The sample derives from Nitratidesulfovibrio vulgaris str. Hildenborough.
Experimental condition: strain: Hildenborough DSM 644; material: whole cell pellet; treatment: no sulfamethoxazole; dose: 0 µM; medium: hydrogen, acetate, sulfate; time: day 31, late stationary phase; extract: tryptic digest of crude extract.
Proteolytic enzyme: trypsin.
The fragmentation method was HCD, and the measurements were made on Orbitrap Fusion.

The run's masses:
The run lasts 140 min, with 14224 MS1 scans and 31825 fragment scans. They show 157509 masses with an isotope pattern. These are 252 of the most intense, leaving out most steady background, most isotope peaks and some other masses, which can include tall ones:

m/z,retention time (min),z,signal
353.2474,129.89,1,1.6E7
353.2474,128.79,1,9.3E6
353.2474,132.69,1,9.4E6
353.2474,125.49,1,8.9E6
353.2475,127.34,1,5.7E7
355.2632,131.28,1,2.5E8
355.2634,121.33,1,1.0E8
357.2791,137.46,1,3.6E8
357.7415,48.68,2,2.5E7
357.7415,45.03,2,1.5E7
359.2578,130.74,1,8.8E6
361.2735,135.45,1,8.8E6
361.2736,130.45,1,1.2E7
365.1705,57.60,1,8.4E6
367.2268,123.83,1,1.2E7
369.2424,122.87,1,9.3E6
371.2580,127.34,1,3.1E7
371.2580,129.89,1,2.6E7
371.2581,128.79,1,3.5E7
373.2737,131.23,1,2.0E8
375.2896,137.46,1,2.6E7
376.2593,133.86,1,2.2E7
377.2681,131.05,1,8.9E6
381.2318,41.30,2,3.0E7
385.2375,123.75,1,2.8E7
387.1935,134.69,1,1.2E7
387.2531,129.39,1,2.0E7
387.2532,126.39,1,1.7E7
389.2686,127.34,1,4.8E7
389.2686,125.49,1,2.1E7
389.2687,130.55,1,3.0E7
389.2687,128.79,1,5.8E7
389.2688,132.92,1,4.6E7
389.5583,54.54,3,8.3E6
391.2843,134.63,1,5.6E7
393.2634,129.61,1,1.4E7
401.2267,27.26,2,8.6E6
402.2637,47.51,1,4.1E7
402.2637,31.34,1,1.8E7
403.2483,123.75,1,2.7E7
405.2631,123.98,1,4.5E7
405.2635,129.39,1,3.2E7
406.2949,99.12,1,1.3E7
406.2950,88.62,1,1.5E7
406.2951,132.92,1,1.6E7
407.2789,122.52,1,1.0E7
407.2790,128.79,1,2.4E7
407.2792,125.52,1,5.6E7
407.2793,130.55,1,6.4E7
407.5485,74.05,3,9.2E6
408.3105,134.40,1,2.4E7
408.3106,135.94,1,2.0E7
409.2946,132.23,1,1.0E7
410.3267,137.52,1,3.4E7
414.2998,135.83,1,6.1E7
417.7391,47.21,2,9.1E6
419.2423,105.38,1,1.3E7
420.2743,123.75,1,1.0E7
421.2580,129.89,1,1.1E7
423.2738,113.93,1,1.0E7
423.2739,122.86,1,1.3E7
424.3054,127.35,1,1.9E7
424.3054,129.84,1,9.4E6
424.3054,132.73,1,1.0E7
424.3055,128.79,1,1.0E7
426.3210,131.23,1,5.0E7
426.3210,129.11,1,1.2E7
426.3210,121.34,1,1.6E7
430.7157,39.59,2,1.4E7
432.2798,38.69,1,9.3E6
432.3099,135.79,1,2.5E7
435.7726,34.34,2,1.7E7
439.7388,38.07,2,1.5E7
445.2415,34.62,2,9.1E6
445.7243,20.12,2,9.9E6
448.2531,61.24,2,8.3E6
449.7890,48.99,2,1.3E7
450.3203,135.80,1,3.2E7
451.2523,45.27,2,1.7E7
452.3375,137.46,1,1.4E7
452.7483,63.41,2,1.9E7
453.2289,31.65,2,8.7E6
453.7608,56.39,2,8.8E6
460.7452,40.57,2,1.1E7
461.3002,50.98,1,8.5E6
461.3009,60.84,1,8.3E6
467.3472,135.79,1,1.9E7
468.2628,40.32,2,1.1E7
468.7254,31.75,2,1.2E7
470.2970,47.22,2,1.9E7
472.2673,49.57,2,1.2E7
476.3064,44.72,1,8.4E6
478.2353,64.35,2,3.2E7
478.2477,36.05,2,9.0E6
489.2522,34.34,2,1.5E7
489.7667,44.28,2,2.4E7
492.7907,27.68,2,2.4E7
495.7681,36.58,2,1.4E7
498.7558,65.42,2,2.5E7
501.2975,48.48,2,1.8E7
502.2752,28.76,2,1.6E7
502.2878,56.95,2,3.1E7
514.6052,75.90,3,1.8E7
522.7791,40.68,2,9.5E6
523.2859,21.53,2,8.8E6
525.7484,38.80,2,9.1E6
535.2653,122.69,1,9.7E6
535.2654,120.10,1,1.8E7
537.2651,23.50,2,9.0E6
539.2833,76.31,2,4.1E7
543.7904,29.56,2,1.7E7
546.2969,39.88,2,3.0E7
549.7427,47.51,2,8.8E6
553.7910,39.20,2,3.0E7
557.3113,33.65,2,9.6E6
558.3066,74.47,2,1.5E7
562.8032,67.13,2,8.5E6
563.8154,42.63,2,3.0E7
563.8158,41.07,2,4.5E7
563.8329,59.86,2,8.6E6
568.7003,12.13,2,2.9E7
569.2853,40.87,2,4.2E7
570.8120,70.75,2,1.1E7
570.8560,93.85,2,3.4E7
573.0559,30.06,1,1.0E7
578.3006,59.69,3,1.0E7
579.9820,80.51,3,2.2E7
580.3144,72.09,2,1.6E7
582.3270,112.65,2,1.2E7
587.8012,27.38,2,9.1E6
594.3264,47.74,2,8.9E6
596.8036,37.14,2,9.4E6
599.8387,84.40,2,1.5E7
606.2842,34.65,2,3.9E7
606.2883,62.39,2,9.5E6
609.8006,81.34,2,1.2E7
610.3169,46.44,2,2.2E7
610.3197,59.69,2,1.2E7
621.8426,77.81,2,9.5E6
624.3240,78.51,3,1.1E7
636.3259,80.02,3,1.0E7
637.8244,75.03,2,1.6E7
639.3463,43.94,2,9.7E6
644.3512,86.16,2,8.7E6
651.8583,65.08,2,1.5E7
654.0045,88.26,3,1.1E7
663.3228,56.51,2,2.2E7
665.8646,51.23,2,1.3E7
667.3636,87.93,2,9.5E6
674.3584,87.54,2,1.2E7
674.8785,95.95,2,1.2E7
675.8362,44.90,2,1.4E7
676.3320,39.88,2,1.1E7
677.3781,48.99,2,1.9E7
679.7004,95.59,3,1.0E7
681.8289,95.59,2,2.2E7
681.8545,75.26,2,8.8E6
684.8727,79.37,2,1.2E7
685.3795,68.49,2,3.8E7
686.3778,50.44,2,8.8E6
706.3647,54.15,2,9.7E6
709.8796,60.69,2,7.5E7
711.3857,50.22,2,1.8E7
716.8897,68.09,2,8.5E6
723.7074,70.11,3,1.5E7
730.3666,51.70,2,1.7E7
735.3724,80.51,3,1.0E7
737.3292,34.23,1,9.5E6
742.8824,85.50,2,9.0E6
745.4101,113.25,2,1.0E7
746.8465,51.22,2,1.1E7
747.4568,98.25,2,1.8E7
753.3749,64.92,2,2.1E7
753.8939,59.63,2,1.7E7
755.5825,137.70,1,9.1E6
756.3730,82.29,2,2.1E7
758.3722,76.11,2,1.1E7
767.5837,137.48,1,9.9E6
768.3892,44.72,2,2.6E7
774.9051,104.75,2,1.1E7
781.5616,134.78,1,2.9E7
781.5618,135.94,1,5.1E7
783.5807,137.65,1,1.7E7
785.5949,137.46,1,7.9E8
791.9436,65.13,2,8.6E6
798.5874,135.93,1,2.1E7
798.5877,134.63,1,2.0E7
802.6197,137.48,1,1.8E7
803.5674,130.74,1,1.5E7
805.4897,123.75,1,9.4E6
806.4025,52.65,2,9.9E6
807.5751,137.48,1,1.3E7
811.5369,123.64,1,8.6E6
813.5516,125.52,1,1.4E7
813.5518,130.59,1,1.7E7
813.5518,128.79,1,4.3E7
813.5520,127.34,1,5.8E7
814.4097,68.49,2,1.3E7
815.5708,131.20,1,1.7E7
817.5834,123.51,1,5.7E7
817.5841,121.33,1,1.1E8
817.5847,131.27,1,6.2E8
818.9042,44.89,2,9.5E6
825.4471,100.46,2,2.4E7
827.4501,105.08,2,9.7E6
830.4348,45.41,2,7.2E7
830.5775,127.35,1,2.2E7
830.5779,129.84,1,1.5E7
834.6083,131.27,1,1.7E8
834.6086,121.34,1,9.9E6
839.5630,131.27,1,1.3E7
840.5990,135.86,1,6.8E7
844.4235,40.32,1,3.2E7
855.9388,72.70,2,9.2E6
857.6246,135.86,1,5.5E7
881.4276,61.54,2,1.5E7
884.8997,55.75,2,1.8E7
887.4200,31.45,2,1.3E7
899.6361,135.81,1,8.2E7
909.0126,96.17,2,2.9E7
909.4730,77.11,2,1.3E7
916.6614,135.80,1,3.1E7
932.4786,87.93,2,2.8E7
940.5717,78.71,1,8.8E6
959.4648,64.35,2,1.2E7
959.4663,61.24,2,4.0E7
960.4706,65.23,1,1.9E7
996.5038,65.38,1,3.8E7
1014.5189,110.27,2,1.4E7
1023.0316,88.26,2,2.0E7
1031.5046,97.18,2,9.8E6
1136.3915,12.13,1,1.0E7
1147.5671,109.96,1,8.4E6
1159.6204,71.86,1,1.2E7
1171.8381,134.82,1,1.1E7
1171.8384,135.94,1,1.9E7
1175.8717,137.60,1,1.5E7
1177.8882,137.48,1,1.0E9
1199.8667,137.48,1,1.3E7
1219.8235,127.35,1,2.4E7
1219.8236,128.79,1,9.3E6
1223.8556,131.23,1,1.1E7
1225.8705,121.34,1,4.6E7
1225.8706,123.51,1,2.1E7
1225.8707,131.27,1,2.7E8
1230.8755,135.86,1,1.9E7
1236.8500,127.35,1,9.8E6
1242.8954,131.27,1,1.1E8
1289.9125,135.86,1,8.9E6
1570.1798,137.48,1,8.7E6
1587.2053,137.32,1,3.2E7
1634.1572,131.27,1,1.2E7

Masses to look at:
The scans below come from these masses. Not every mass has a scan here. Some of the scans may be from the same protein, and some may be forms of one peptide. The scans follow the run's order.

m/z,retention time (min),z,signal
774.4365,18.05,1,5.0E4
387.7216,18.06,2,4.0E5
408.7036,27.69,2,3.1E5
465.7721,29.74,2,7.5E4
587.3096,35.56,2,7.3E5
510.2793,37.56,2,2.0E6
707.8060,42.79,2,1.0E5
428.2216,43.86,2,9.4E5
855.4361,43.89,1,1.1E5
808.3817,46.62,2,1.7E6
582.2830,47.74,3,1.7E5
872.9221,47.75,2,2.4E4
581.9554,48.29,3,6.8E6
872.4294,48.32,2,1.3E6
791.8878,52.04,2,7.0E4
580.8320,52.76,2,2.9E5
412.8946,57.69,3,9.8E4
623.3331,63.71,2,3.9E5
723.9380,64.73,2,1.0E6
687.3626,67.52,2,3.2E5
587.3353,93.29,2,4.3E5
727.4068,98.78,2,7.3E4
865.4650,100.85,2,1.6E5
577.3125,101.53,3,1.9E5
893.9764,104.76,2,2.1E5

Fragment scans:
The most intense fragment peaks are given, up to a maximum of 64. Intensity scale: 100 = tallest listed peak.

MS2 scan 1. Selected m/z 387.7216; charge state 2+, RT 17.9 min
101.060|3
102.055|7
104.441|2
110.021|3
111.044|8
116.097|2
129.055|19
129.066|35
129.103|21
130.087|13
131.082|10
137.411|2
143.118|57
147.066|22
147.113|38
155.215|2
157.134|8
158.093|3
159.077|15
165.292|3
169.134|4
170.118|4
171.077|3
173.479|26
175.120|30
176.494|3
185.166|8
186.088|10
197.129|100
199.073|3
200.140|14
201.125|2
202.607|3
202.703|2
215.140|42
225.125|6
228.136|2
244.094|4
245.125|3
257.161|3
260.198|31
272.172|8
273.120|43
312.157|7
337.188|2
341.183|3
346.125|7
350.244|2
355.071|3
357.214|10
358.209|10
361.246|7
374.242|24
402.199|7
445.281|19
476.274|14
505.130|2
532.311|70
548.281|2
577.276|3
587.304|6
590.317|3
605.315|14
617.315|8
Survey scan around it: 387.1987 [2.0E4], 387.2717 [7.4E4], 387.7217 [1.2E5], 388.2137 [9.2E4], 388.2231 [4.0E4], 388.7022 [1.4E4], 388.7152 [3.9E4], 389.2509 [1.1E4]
ID: EISANIK
Reliability: probable, 90%
Source protein: Small ribosomal subunit protein uS13 (rpsM, Q72CF7)
Assigned peaks: {"147.113": "y_1", "260.198": "y_2", "374.242": "y_3", "445.281": "y_4", "532.311": "y_5", "129.103": "y_1-H2O", "130.087": "y_1-NH3", "357.214": "y_3-NH3", "225.125": "b_2-H2O", "312.157": "b_3-H2O", "102.055": "a_1", "215.140": "a_2", "273.120": "internal SAN"}

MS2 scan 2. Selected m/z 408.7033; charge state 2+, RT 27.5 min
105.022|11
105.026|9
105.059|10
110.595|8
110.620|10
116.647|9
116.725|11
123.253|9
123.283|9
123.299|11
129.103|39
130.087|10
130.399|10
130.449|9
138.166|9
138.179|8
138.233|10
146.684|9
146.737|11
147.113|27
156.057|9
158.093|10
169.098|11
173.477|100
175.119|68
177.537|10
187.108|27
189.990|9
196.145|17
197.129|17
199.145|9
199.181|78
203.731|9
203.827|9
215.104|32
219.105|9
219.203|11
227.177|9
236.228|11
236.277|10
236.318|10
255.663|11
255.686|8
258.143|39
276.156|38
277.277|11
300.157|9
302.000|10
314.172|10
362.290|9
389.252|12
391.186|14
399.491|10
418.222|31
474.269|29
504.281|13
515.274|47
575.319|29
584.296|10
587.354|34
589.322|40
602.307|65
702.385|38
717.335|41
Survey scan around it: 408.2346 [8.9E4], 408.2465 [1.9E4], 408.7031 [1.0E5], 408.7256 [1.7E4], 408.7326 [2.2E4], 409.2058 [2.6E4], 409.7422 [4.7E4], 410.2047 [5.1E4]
ID: VDSPGWR
Reliability: confident, 99%
Source protein: Cytochrome d ubiquinol oxidase, subunit II (cydB, Q726A3)
Assigned peaks: {"175.119": "y_1", "418.222": "y_3", "515.274": "y_4", "258.143": "y_4++", "602.307": "y_5", "717.335": "y_6", "215.104": "b_2", "158.093": "y_1-NH3", "584.296": "y_5-H2O", "187.108": "a_2"}

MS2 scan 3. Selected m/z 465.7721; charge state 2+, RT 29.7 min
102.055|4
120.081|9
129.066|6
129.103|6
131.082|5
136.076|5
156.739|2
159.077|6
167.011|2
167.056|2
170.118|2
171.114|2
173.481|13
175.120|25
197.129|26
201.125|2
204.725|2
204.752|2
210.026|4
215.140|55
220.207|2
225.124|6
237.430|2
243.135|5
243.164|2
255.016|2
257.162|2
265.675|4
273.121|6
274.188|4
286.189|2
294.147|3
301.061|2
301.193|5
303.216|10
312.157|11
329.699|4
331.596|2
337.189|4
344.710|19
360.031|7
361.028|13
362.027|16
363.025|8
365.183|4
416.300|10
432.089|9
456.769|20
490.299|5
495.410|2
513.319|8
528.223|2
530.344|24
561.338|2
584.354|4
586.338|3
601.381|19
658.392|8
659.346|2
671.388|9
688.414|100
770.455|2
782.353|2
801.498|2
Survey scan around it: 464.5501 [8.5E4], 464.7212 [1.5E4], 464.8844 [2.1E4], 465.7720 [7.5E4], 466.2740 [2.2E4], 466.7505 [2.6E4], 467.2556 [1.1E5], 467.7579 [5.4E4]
Against scan 1, the neutral mass is about 156.10 Da heavier. Moved by the same mass: that scan's y_1 to 303.216 (y_2 here), y_2 to 416.300 (y_3 here), y_3 to 530.344 (y_4 here), y_4 to 601.381 (y_5 here), y_5 to 688.414 (y_6 here).
ID: EISANIKR
Reliability: confident, 99%
Source protein: Small ribosomal subunit protein uS13 (rpsM, Q72CF7)
Assigned peaks: {"175.120": "y_1", "303.216": "y_2", "416.300": "y_3", "530.344": "y_4", "265.675": "y_4++", "601.381": "y_5", "301.193": "y_5++", "688.414": "y_6", "344.710": "y_6++", "801.498": "y_7", "243.135": "b_2", "286.189": "y_2-NH3", "513.319": "y_4-NH3", "257.162": "y_4-NH3++", "584.354": "y_5-NH3", "671.388": "y_6-NH3", "225.124": "b_2-H2O", "312.157": "b_3-H2O", "102.055": "a_1", "215.140": "a_2", "456.769": "precursor-H2O++", "131.082": "internal SA-CO", "159.077": "internal SA", "201.125": "internal IS", "273.121": "internal SAN"}

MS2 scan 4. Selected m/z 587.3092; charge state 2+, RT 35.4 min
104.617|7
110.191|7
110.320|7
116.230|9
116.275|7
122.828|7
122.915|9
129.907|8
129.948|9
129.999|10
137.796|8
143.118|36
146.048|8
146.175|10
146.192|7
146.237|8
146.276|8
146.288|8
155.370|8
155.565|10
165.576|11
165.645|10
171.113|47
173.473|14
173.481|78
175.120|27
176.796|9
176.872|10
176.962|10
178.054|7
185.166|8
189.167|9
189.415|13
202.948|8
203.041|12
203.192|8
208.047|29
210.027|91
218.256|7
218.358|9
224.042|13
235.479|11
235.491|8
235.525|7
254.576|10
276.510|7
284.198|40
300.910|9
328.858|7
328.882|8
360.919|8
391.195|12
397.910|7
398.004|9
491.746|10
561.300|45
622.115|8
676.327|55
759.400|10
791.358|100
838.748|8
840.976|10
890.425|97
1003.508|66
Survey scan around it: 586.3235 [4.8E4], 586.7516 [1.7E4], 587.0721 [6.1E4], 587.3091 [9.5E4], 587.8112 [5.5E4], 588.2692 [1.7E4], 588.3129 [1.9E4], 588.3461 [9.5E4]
ID: AVIVDDGITDR
Reliability: confident, 99%
Source protein: AMP-binding protein (DVU_2250, Q729U8)
Assigned peaks: {"175.120": "y_1", "391.195": "y_3", "561.300": "y_5", "676.327": "y_6", "791.358": "y_7", "890.425": "y_8", "1003.508": "y_9", "171.113": "b_2", "284.198": "b_3", "143.118": "a_2"}

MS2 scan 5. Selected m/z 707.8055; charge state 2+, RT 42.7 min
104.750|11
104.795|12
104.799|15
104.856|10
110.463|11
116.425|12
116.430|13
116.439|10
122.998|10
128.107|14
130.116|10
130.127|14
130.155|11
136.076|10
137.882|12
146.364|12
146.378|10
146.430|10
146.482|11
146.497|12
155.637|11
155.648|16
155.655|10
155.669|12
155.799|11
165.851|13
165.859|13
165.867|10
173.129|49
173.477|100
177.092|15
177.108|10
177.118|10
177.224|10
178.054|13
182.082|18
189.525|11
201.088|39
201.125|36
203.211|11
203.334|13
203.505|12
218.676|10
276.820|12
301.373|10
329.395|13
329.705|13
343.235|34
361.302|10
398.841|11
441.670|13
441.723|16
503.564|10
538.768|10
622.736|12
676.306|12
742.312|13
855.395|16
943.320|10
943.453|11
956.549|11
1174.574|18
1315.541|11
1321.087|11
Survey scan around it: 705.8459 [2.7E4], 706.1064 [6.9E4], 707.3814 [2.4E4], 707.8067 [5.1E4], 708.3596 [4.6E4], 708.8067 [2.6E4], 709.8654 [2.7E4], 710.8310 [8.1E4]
ID: VTDEDLKMDN[Deamidated]AY
Reliability: likely, 70%
Source protein: Cytochrome d ubiquinol oxidase, subunit II (cydB, Q726A3), if the peptide is right
Assigned peaks: {"182.082": "y_1", "742.312": "y_6", "855.395": "y_7", "1315.541": "y_11", "201.125": "b_2", "173.129": "a_2", "136.076": "imm(Y)"}

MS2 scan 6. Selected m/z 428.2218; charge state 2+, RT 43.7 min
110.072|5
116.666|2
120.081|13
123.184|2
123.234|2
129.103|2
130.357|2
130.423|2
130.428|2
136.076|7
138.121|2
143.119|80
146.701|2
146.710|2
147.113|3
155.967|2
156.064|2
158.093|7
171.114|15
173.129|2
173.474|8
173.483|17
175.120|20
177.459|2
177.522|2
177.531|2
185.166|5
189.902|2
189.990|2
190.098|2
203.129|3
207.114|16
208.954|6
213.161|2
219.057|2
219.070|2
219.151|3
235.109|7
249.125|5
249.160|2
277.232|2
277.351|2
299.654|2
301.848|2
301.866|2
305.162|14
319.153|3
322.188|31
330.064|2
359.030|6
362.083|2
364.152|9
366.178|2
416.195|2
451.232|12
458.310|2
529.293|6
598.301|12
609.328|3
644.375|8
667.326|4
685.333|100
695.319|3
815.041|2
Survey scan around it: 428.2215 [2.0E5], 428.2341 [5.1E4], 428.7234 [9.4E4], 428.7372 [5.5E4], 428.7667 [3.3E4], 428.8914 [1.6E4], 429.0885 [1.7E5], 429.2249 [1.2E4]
ID: AVSFEFR
Reliability: confident, 98%
Source protein: Cytochrome d ubiquinol oxidase, subunit II (cydB, Q726A3)
Assigned peaks: {"175.120": "y_1", "322.188": "y_2", "451.232": "y_3", "598.301": "y_4", "299.654": "y_4++", "685.333": "y_5", "171.114": "b_2", "158.093": "y_1-NH3", "305.162": "y_2-NH3", "667.326": "y_5-H2O", "143.119": "a_2", "207.114": "internal SF-CO", "235.109": "internal SF", "364.152": "internal SFE", "120.081": "imm(F)"}

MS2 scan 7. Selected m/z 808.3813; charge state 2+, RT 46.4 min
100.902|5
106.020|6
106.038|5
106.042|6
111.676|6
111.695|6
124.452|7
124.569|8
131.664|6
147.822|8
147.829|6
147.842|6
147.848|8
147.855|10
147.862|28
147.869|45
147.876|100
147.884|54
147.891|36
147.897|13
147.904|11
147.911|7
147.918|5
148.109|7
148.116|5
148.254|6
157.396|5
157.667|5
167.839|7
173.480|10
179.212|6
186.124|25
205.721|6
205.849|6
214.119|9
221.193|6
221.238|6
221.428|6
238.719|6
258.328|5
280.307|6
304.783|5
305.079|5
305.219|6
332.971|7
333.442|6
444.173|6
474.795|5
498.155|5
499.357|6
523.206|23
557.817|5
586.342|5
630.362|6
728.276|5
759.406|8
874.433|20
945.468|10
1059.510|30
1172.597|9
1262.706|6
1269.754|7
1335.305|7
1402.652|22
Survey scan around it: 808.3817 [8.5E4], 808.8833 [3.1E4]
ID: NVDDLNADEVNEIR
Reliability: confident, 99%
Source protein: Small ribosomal subunit protein uS13 (rpsM, Q72CF7)
Assigned peaks: {"630.362": "y_5", "759.406": "y_6", "874.433": "y_7", "945.468": "y_8", "1059.510": "y_9", "1172.597": "y_10", "1402.652": "y_12", "214.119": "b_2", "444.173": "b_4", "186.124": "a_2"}

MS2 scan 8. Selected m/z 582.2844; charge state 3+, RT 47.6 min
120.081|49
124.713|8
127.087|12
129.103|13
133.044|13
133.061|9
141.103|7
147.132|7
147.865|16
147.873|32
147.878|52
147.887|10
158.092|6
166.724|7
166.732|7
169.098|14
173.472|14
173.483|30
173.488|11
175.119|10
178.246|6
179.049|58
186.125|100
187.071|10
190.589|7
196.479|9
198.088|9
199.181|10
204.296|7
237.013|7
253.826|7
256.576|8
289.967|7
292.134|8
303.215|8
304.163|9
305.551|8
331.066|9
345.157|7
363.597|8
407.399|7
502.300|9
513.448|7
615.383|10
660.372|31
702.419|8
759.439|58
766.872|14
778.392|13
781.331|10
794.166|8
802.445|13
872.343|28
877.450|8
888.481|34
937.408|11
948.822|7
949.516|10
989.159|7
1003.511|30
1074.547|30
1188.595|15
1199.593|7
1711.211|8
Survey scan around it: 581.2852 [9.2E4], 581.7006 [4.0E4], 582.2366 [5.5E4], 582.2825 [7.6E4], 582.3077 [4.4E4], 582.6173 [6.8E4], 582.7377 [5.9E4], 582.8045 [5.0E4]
Compared with scan 7, this peptide measures about 129.08 Da heavier. Moved by the same mass: scan 7's y_5 to 759.439 (y_6 here), y_6 to 888.481 (y_7 here), y_7 to 1003.511 (y_8 here), y_8 to 1074.547 (y_9 here), y_9 to 1188.595 (y_10 here).
ID: NVDDLNADEVN[Deamidated]EIRK
Reliability: probable, 95%
Source protein: Small ribosomal subunit protein uS13 (rpsM, Q72CF7)
Assigned peaks: {"303.215": "y_2", "660.372": "y_5", "759.439": "y_6", "888.481": "y_7", "1003.511": "y_8", "1074.547": "y_9", "1188.595": "y_10", "129.103": "y_1-H2O", "186.125": "a_2"}

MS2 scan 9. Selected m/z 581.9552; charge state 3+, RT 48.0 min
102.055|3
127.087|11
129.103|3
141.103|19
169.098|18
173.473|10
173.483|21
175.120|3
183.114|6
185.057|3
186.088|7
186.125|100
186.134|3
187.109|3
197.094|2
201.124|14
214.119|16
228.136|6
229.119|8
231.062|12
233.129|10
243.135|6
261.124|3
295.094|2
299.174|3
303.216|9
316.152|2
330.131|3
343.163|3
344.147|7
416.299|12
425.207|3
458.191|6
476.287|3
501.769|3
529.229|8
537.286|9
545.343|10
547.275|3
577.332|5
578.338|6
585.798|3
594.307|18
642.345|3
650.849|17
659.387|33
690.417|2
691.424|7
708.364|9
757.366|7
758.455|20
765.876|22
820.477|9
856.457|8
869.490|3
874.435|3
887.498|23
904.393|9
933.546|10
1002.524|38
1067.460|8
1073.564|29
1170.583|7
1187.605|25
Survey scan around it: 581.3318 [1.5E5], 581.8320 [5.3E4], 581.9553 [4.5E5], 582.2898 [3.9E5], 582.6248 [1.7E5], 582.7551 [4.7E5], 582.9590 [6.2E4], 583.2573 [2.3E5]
Against scan 8, this peptide measures about 0.99 Da lighter. Shared peaks include that scan's y_2. Shifted by that mass: that scan's y_5 to 659.387, y_6 to 758.455, y_7 to 887.498, y_8 to 1002.524, y_9 to 1073.564.
ID: NVDDLNADEVNEIRK
Reliability: confident, 99%
Source protein: Small ribosomal subunit protein uS13 (rpsM, Q72CF7)
Assigned peaks: {"303.216": "y_2", "416.299": "y_3", "545.343": "y_4", "659.387": "y_5", "758.455": "y_6", "887.498": "y_7", "1002.524": "y_8", "501.769": "y_8++", "1073.564": "y_9", "537.286": "y_9++", "1187.605": "y_10", "594.307": "y_10++", "650.849": "y_11++", "708.364": "y_12++", "765.876": "y_13++", "214.119": "b_2", "129.103": "y_1-H2O", "869.490": "y_7-H2O", "1170.583": "y_10-NH3", "585.798": "y_10-NH3++", "757.366": "y_13-NH3++", "197.094": "b_2-NH3", "1067.460": "b_10-H2O", "186.125": "a_2", "186.088": "internal NA", "201.124": "internal DL-CO", "228.136": "internal LN", "229.119": "internal DL", "231.062": "internal DD", "243.135": "internal EI", "299.174": "internal LNA", "330.131": "internal VDD", "343.163": "internal DLN", "344.147": "internal DDL", "458.191": "internal DDLN", "102.055": "imm(E)"}

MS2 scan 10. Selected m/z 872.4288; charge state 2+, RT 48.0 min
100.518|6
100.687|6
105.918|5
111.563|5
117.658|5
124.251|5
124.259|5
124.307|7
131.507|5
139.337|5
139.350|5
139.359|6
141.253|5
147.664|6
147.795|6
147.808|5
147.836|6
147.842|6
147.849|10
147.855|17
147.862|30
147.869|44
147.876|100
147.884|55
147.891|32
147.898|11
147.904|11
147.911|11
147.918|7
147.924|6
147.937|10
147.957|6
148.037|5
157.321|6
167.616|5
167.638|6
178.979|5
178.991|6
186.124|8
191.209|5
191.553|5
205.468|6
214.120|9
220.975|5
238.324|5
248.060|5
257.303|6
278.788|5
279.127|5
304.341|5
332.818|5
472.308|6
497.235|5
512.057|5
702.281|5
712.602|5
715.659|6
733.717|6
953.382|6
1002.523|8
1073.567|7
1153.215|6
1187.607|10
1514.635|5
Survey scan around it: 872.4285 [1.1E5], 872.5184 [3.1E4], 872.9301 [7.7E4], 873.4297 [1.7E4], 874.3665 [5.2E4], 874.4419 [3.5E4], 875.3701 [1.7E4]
The same neutral mass as scan 9, at another charge and at about the same time. The peaks in common include scan 9's b_2, y_8, y_9 and y_10.
ID: NVDDLNADEVNEIRK
Reliability: probable, 90%
Source protein: Small ribosomal subunit protein uS13 (rpsM, Q72CF7)
Assigned peaks: {"1002.523": "y_8", "1073.567": "y_9", "1187.607": "y_10", "214.120": "b_2", "186.124": "a_2"}

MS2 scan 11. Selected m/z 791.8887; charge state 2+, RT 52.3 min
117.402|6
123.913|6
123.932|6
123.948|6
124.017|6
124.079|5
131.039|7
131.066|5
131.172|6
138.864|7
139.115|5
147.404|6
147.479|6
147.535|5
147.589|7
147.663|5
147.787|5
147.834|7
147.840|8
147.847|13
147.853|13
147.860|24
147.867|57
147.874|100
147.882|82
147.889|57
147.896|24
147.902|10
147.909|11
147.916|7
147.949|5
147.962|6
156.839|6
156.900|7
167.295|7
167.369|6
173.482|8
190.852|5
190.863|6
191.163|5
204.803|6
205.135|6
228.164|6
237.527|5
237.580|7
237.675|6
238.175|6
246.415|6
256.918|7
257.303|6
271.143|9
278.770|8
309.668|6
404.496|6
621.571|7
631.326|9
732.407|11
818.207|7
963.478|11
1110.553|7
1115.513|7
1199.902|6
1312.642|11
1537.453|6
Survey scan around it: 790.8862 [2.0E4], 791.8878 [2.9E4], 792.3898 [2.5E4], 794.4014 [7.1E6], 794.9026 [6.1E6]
ID: NGVTTFC[Carbamidomethyl]APPTVYR
Reliability: probable, 90%
Source protein: AMP-binding protein (DVU_2250, Q729U8)
Assigned peaks: {"732.407": "y_6", "963.478": "y_8", "1110.553": "y_9", "1312.642": "y_11", "271.143": "b_3"}

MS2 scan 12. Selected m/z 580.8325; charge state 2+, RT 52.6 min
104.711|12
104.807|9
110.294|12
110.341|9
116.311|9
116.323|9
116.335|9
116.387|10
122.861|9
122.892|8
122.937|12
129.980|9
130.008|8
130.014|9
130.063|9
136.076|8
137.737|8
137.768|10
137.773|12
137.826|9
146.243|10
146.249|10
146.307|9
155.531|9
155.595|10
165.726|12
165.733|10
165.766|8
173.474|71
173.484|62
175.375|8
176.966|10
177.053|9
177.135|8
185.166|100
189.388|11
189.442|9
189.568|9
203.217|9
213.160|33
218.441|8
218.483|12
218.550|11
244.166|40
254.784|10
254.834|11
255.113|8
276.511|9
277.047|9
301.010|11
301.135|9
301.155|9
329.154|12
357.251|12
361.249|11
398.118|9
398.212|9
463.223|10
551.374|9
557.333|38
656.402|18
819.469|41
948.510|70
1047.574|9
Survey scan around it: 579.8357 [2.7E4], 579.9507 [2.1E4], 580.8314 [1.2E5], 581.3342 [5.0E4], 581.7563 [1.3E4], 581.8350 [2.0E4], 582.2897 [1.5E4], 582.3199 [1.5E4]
ID: IVEYVAELPK
Reliability: confident, 99%
Source protein: AMP-binding protein (DVU_2250, Q729U8)
Assigned peaks: {"244.166": "y_2", "357.251": "y_3", "557.333": "y_5", "656.402": "y_6", "819.469": "y_7", "948.510": "y_8", "1047.574": "y_9", "213.160": "b_2", "185.166": "a_2", "463.223": "internal EYVA", "136.076": "imm(Y)"}

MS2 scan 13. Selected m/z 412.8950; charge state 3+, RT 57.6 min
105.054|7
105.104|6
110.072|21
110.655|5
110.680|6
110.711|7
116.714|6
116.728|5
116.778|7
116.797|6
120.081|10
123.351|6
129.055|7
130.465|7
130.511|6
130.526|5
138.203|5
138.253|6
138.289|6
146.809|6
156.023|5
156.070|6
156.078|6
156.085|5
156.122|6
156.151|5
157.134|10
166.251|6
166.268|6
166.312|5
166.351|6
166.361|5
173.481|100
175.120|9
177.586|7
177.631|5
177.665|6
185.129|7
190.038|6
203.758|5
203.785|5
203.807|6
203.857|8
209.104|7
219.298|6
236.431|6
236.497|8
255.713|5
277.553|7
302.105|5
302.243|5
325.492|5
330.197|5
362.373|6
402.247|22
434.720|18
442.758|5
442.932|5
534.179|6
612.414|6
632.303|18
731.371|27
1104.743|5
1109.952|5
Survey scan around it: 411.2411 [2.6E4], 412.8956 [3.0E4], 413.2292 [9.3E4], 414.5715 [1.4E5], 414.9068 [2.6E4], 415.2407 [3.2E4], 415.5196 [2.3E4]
ID: LAIAHVDDAGVR
Reliability: confident, 99%
Source protein: AMP-binding protein (DVU_2250, Q729U8)
Assigned peaks: {"175.120": "y_1", "402.247": "y_4", "632.303": "y_6", "731.371": "y_7", "434.720": "y_8++", "185.129": "b_2", "157.134": "a_2", "110.072": "imm(H)"}

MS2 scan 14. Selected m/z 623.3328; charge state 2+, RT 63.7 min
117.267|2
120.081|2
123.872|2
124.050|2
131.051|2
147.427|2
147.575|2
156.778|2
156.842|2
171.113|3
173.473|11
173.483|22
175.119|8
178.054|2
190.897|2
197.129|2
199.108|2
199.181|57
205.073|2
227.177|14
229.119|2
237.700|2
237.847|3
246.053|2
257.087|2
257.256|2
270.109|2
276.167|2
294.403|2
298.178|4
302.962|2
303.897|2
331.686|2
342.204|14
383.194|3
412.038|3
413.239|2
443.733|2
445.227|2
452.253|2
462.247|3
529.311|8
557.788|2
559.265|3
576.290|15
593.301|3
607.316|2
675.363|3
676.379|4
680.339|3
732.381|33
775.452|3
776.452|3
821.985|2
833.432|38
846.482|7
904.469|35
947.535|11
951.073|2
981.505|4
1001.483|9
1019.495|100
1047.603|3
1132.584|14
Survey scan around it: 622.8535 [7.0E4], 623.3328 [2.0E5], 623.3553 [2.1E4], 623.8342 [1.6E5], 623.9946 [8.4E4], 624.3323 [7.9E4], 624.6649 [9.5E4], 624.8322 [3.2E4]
ID: ILDATGVNWTR
Reliability: confident, 99%
Source protein: Small ribosomal subunit protein uS13 (rpsM, Q72CF7)
Assigned peaks: {"175.119": "y_1", "276.167": "y_2", "462.247": "y_3", "576.290": "y_4", "675.363": "y_5", "732.381": "y_6", "833.432": "y_7", "904.469": "y_8", "1019.495": "y_9", "1132.584": "y_10", "227.177": "b_2", "342.204": "b_3", "413.239": "b_4", "445.227": "y_3-NH3", "559.265": "y_4-NH3", "443.733": "y_8-H2O++", "1001.483": "y_9-H2O", "557.788": "y_10-H2O++", "199.181": "a_2", "229.119": "internal LD"}

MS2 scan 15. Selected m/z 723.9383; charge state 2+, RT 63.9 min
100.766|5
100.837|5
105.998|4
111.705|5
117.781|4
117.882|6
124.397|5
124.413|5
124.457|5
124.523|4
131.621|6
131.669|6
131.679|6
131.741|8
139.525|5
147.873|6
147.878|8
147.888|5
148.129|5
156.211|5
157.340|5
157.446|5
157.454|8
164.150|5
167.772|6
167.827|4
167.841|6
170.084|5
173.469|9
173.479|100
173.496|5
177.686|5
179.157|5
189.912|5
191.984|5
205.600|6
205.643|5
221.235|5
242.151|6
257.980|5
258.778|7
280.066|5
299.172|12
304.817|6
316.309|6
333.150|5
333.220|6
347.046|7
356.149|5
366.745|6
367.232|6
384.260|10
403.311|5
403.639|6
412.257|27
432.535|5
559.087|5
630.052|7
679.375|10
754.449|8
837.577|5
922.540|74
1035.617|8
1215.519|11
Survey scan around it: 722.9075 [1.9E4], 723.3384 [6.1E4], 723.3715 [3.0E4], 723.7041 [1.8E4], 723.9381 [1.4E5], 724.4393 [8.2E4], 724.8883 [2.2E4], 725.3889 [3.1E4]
ID: LGAVAIPAPAQLTPK
Reliability: probable, 90%
Source protein: AMP-binding protein (DVU_2250, Q729U8)
Assigned peaks: {"754.449": "y_7", "922.540": "y_9", "1035.617": "y_10", "242.151": "b_3", "412.257": "b_5", "384.260": "a_5", "299.172": "internal GAVA"}

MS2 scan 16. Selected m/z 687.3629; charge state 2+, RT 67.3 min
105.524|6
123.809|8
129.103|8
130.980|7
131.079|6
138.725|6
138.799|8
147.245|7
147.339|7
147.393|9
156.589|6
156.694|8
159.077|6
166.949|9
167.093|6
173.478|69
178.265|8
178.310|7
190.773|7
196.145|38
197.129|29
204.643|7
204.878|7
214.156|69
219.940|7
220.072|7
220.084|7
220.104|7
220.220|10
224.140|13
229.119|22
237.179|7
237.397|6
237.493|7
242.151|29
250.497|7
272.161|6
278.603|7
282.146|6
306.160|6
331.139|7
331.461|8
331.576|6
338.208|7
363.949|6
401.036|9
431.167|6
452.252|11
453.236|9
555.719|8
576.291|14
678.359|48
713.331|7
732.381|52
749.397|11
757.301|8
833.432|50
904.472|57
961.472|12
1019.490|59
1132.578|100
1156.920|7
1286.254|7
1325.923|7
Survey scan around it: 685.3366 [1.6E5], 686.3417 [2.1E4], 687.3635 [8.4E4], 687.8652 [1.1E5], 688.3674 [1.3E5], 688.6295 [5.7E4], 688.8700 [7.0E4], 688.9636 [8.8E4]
Compared with scan 14, this peptide measures about 128.06 Da heavier. Recurring here: that scan's y_4, y_6, y_7, y_8, y_9 and y_10.
ID: QILDATGVNWTR
Reliability: confident, 99%
Source protein: Small ribosomal subunit protein uS13 (rpsM, Q72CF7)
Assigned peaks: {"576.291": "y_4", "732.381": "y_6", "833.432": "y_7", "904.472": "y_8", "1019.490": "y_9", "1132.578": "y_10", "242.151": "b_2", "224.140": "b_2-H2O", "338.208": "b_3-NH3", "452.252": "b_4-H2O", "453.236": "b_4-NH3", "214.156": "a_2", "678.359": "precursor-H2O++", "159.077": "internal TG", "229.119": "internal LD"}

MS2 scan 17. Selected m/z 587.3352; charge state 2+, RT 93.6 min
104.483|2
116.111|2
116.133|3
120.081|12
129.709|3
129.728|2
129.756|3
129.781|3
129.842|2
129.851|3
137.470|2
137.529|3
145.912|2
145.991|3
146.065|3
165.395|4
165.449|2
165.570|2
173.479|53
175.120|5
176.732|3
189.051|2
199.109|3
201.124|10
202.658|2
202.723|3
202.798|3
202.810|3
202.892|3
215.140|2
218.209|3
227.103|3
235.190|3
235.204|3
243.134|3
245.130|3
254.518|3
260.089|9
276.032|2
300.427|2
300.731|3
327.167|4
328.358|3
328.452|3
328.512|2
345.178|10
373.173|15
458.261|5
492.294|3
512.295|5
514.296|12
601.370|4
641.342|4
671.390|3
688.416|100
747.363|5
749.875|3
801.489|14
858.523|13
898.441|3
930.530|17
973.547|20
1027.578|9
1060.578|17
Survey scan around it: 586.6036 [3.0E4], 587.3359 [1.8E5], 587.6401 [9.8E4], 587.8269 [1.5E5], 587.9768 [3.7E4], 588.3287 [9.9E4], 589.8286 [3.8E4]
ID: ISDGLPVGLFR
Reliability: confident, 99%
Source protein: AMP-binding protein (DVU_2250, Q729U8)
Assigned peaks: {"175.120": "y_1", "492.294": "y_4", "688.416": "y_6", "858.523": "y_8", "973.547": "y_9", "1060.578": "y_10", "201.124": "b_2", "373.173": "b_4", "671.390": "y_6-NH3", "345.178": "a_4", "260.089": "internal SDG", "120.081": "imm(F)"}
Probably co-isolated: FPELSAELLR (2+), giving b_2 245.130, y_5 601.370, y_7 801.489, y_8 930.530, y_9 1027.578

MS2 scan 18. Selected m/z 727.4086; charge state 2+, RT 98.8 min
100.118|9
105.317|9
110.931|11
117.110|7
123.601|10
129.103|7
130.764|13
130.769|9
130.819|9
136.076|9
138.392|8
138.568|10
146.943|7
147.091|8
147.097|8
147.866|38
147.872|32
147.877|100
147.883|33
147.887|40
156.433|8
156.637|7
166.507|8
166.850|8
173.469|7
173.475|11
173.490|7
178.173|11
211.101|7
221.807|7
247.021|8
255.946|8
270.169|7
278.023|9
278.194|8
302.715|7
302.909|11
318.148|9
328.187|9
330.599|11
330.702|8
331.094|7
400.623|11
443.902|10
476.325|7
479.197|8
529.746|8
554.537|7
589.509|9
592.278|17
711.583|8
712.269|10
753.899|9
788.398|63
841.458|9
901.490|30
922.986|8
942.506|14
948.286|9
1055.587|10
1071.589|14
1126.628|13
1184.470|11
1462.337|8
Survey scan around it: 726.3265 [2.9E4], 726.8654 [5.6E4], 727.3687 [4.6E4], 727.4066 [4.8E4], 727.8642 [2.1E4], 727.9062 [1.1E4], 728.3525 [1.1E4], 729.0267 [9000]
ID: VDIALTYIYGIGR
Reliability: probable, 90%
Source protein: Small ribosomal subunit protein uS13 (rpsM, Q72CF7)
Assigned peaks: {"841.458": "y_7", "942.506": "y_8", "1055.587": "y_9", "1126.628": "y_10", "328.187": "b_3", "136.076": "imm(Y)"}

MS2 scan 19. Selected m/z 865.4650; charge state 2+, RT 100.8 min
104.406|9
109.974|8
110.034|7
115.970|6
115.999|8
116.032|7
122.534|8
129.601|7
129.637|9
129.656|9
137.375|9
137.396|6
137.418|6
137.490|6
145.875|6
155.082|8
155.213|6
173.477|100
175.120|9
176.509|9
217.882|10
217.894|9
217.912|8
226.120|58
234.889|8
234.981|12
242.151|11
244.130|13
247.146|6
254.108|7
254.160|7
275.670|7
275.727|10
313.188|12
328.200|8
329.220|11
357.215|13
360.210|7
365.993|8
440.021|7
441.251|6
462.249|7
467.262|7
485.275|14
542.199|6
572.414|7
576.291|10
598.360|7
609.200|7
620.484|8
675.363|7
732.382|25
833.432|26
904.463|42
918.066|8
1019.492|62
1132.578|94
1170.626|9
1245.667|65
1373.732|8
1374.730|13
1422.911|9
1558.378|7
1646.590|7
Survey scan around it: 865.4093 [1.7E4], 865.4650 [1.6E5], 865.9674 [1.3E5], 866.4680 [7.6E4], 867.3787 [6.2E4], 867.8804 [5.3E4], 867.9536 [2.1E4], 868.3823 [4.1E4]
Compared with scan 16, the neutral mass is about 356.20 Da heavier. Recurring here: scan 16's y_4, y_6, y_7, y_8, y_9 and y_10. Shifted by that mass: that scan's b_2 to 598.360 (b_6 here).
ID: ATALQILDATGVNWTR
Reliability: confident, 99%
Source protein: Small ribosomal subunit protein uS13 (rpsM, Q72CF7)
Assigned peaks: {"175.120": "y_1", "462.249": "y_3", "576.291": "y_4", "675.363": "y_5", "732.382": "y_6", "833.432": "y_7", "904.463": "y_8", "1019.492": "y_9", "1132.578": "y_10", "1245.667": "y_11", "1373.732": "y_12", "244.130": "b_3", "357.215": "b_4", "485.275": "b_5", "598.360": "b_6", "155.082": "b_2-H2O", "226.120": "b_3-H2O", "467.262": "b_5-H2O", "329.220": "a_4", "242.151": "internal LQ", "313.188": "internal ALQ", "1374.730": "y_12 isotope"}

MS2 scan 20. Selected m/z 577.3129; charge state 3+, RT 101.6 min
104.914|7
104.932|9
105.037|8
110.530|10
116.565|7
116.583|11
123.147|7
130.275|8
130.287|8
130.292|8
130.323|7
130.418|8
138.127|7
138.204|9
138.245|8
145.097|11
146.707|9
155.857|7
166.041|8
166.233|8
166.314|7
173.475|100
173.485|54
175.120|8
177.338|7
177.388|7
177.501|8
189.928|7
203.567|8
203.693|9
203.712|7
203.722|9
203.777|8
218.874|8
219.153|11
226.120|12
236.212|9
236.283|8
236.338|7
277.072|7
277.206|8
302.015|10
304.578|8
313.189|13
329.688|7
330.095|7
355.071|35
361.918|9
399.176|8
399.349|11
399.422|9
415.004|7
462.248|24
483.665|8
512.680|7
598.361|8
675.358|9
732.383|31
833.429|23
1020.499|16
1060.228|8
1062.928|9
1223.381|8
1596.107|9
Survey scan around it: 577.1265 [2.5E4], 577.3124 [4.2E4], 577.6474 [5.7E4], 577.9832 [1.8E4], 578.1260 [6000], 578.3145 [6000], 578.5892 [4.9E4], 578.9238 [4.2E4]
Same neutral mass as scan 19, at another charge. The peaks in common include scan 19's b_6, y_1, y_3, y_5, y_6 and y_7.
ID: ATALQILDATGVNWTR
Reliability: probable, 90%
Source protein: Small ribosomal subunit protein uS13 (rpsM, Q72CF7)
Assigned peaks: {"175.120": "y_1", "462.248": "y_3", "675.358": "y_5", "732.383": "y_6", "833.429": "y_7", "598.361": "b_6", "226.120": "b_3-H2O", "145.097": "a_2"}

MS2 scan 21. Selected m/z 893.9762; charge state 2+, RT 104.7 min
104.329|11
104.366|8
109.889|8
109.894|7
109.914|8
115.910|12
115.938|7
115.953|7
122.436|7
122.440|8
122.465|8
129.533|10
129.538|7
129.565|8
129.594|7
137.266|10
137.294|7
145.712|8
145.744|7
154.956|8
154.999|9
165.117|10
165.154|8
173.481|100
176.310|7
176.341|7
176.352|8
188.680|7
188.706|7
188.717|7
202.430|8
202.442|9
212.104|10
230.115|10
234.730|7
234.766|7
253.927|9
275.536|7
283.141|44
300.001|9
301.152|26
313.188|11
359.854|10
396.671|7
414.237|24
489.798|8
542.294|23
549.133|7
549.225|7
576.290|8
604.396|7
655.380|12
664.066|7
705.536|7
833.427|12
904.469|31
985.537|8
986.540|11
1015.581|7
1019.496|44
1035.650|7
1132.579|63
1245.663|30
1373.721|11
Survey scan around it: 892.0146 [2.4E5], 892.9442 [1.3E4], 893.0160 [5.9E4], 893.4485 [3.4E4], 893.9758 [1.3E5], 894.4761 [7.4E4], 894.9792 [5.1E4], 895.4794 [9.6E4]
Relative to scan 19, this peptide measures about 57.02 Da heavier. Shared peaks include that scan's y_4, y_7, y_8, y_9, y_10, y_11 and y_12. Shifted by that mass: that scan's b_3 to 301.152, b_4 to 414.237, b_5 to 542.294, b_6 to 655.380.
ID: [Carbamidomethyl]-ATALQILDATGVNWTR
Reliability: likely, 70%
Source protein: Small ribosomal subunit protein uS13 (rpsM, Q72CF7), if the peptide is right
Assigned peaks: {"576.290": "y_4", "833.427": "y_7", "904.469": "y_8", "1019.496": "y_9", "1132.579": "y_10", "1245.663": "y_11", "1373.721": "y_12", "230.115": "b_2", "301.152": "b_3", "414.237": "b_4", "542.294": "b_5", "655.380": "b_6", "212.104": "b_2-H2O", "283.141": "b_3-H2O", "313.188": "internal ALQ"}

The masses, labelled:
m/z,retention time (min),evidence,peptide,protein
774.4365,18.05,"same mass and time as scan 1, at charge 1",EISANIK,rpsM
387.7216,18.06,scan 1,EISANIK,rpsM
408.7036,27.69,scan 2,VDSPGWR,cydB
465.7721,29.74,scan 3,EISANIKR,rpsM
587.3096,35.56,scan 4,AVIVDDGITDR,AMP-binding protein (Q729U8)
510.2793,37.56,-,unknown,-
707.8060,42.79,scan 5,VTDEDLKMDN[Deamidated]AY (uncertain),"cydB, if the peptide is right"
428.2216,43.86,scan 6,AVSFEFR,cydB
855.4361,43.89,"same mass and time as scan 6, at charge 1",AVSFEFR,cydB
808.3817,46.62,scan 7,NVDDLNADEVNEIR,rpsM
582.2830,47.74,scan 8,NVDDLNADEVN[Deamidated]EIRK,rpsM
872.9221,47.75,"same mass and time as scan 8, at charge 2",NVDDLNADEVN[Deamidated]EIRK,rpsM
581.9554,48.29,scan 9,NVDDLNADEVNEIRK,rpsM
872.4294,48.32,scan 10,NVDDLNADEVNEIRK,rpsM
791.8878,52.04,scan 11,NGVTTFC[Carbamidomethyl]APPTVYR,AMP-binding protein (Q729U8)
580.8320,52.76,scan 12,IVEYVAELPK,AMP-binding protein (Q729U8)
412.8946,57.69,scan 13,LAIAHVDDAGVR,AMP-binding protein (Q729U8)
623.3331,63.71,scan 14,ILDATGVNWTR,rpsM
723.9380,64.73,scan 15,LGAVAIPAPAQLTPK,AMP-binding protein (Q729U8)
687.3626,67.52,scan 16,QILDATGVNWTR,rpsM
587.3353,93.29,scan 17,ISDGLPVGLFR,AMP-binding protein (Q729U8)
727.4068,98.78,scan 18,VDIALTYIYGIGR,rpsM
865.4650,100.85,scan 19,ATALQILDATGVNWTR,rpsM
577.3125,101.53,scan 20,ATALQILDATGVNWTR,rpsM
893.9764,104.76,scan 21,[Carbamidomethyl]-ATALQILDATGVNWTR (uncertain),"rpsM, if the peptide is right"

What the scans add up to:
- Scans 1, 3, 7, 8, 9, 10, 14, 16, 18, 19 and 20: 8 peptides of Small ribosomal subunit protein uS13 (rpsM, Q72CF7). These scans cover residues 15-58 and 73-80 of its 122 residues. Scan 21 may belong here too.
- Scans 2 and 6: 2 peptides of Cytochrome d ubiquinol oxidase, subunit II (cydB, Q726A3). These scans cover residues 96-102 and 105-111 of its 341 residues. Scan 5 may belong here too.
- Scans 4, 11, 12, 13, 15 and 17: 6 peptides of AMP-binding protein (DVU_2250, Q729U8). These scans cover residues 42-53, 103-117, 130-140, 284-297, 395-405 and 522-531 of its 551 residues.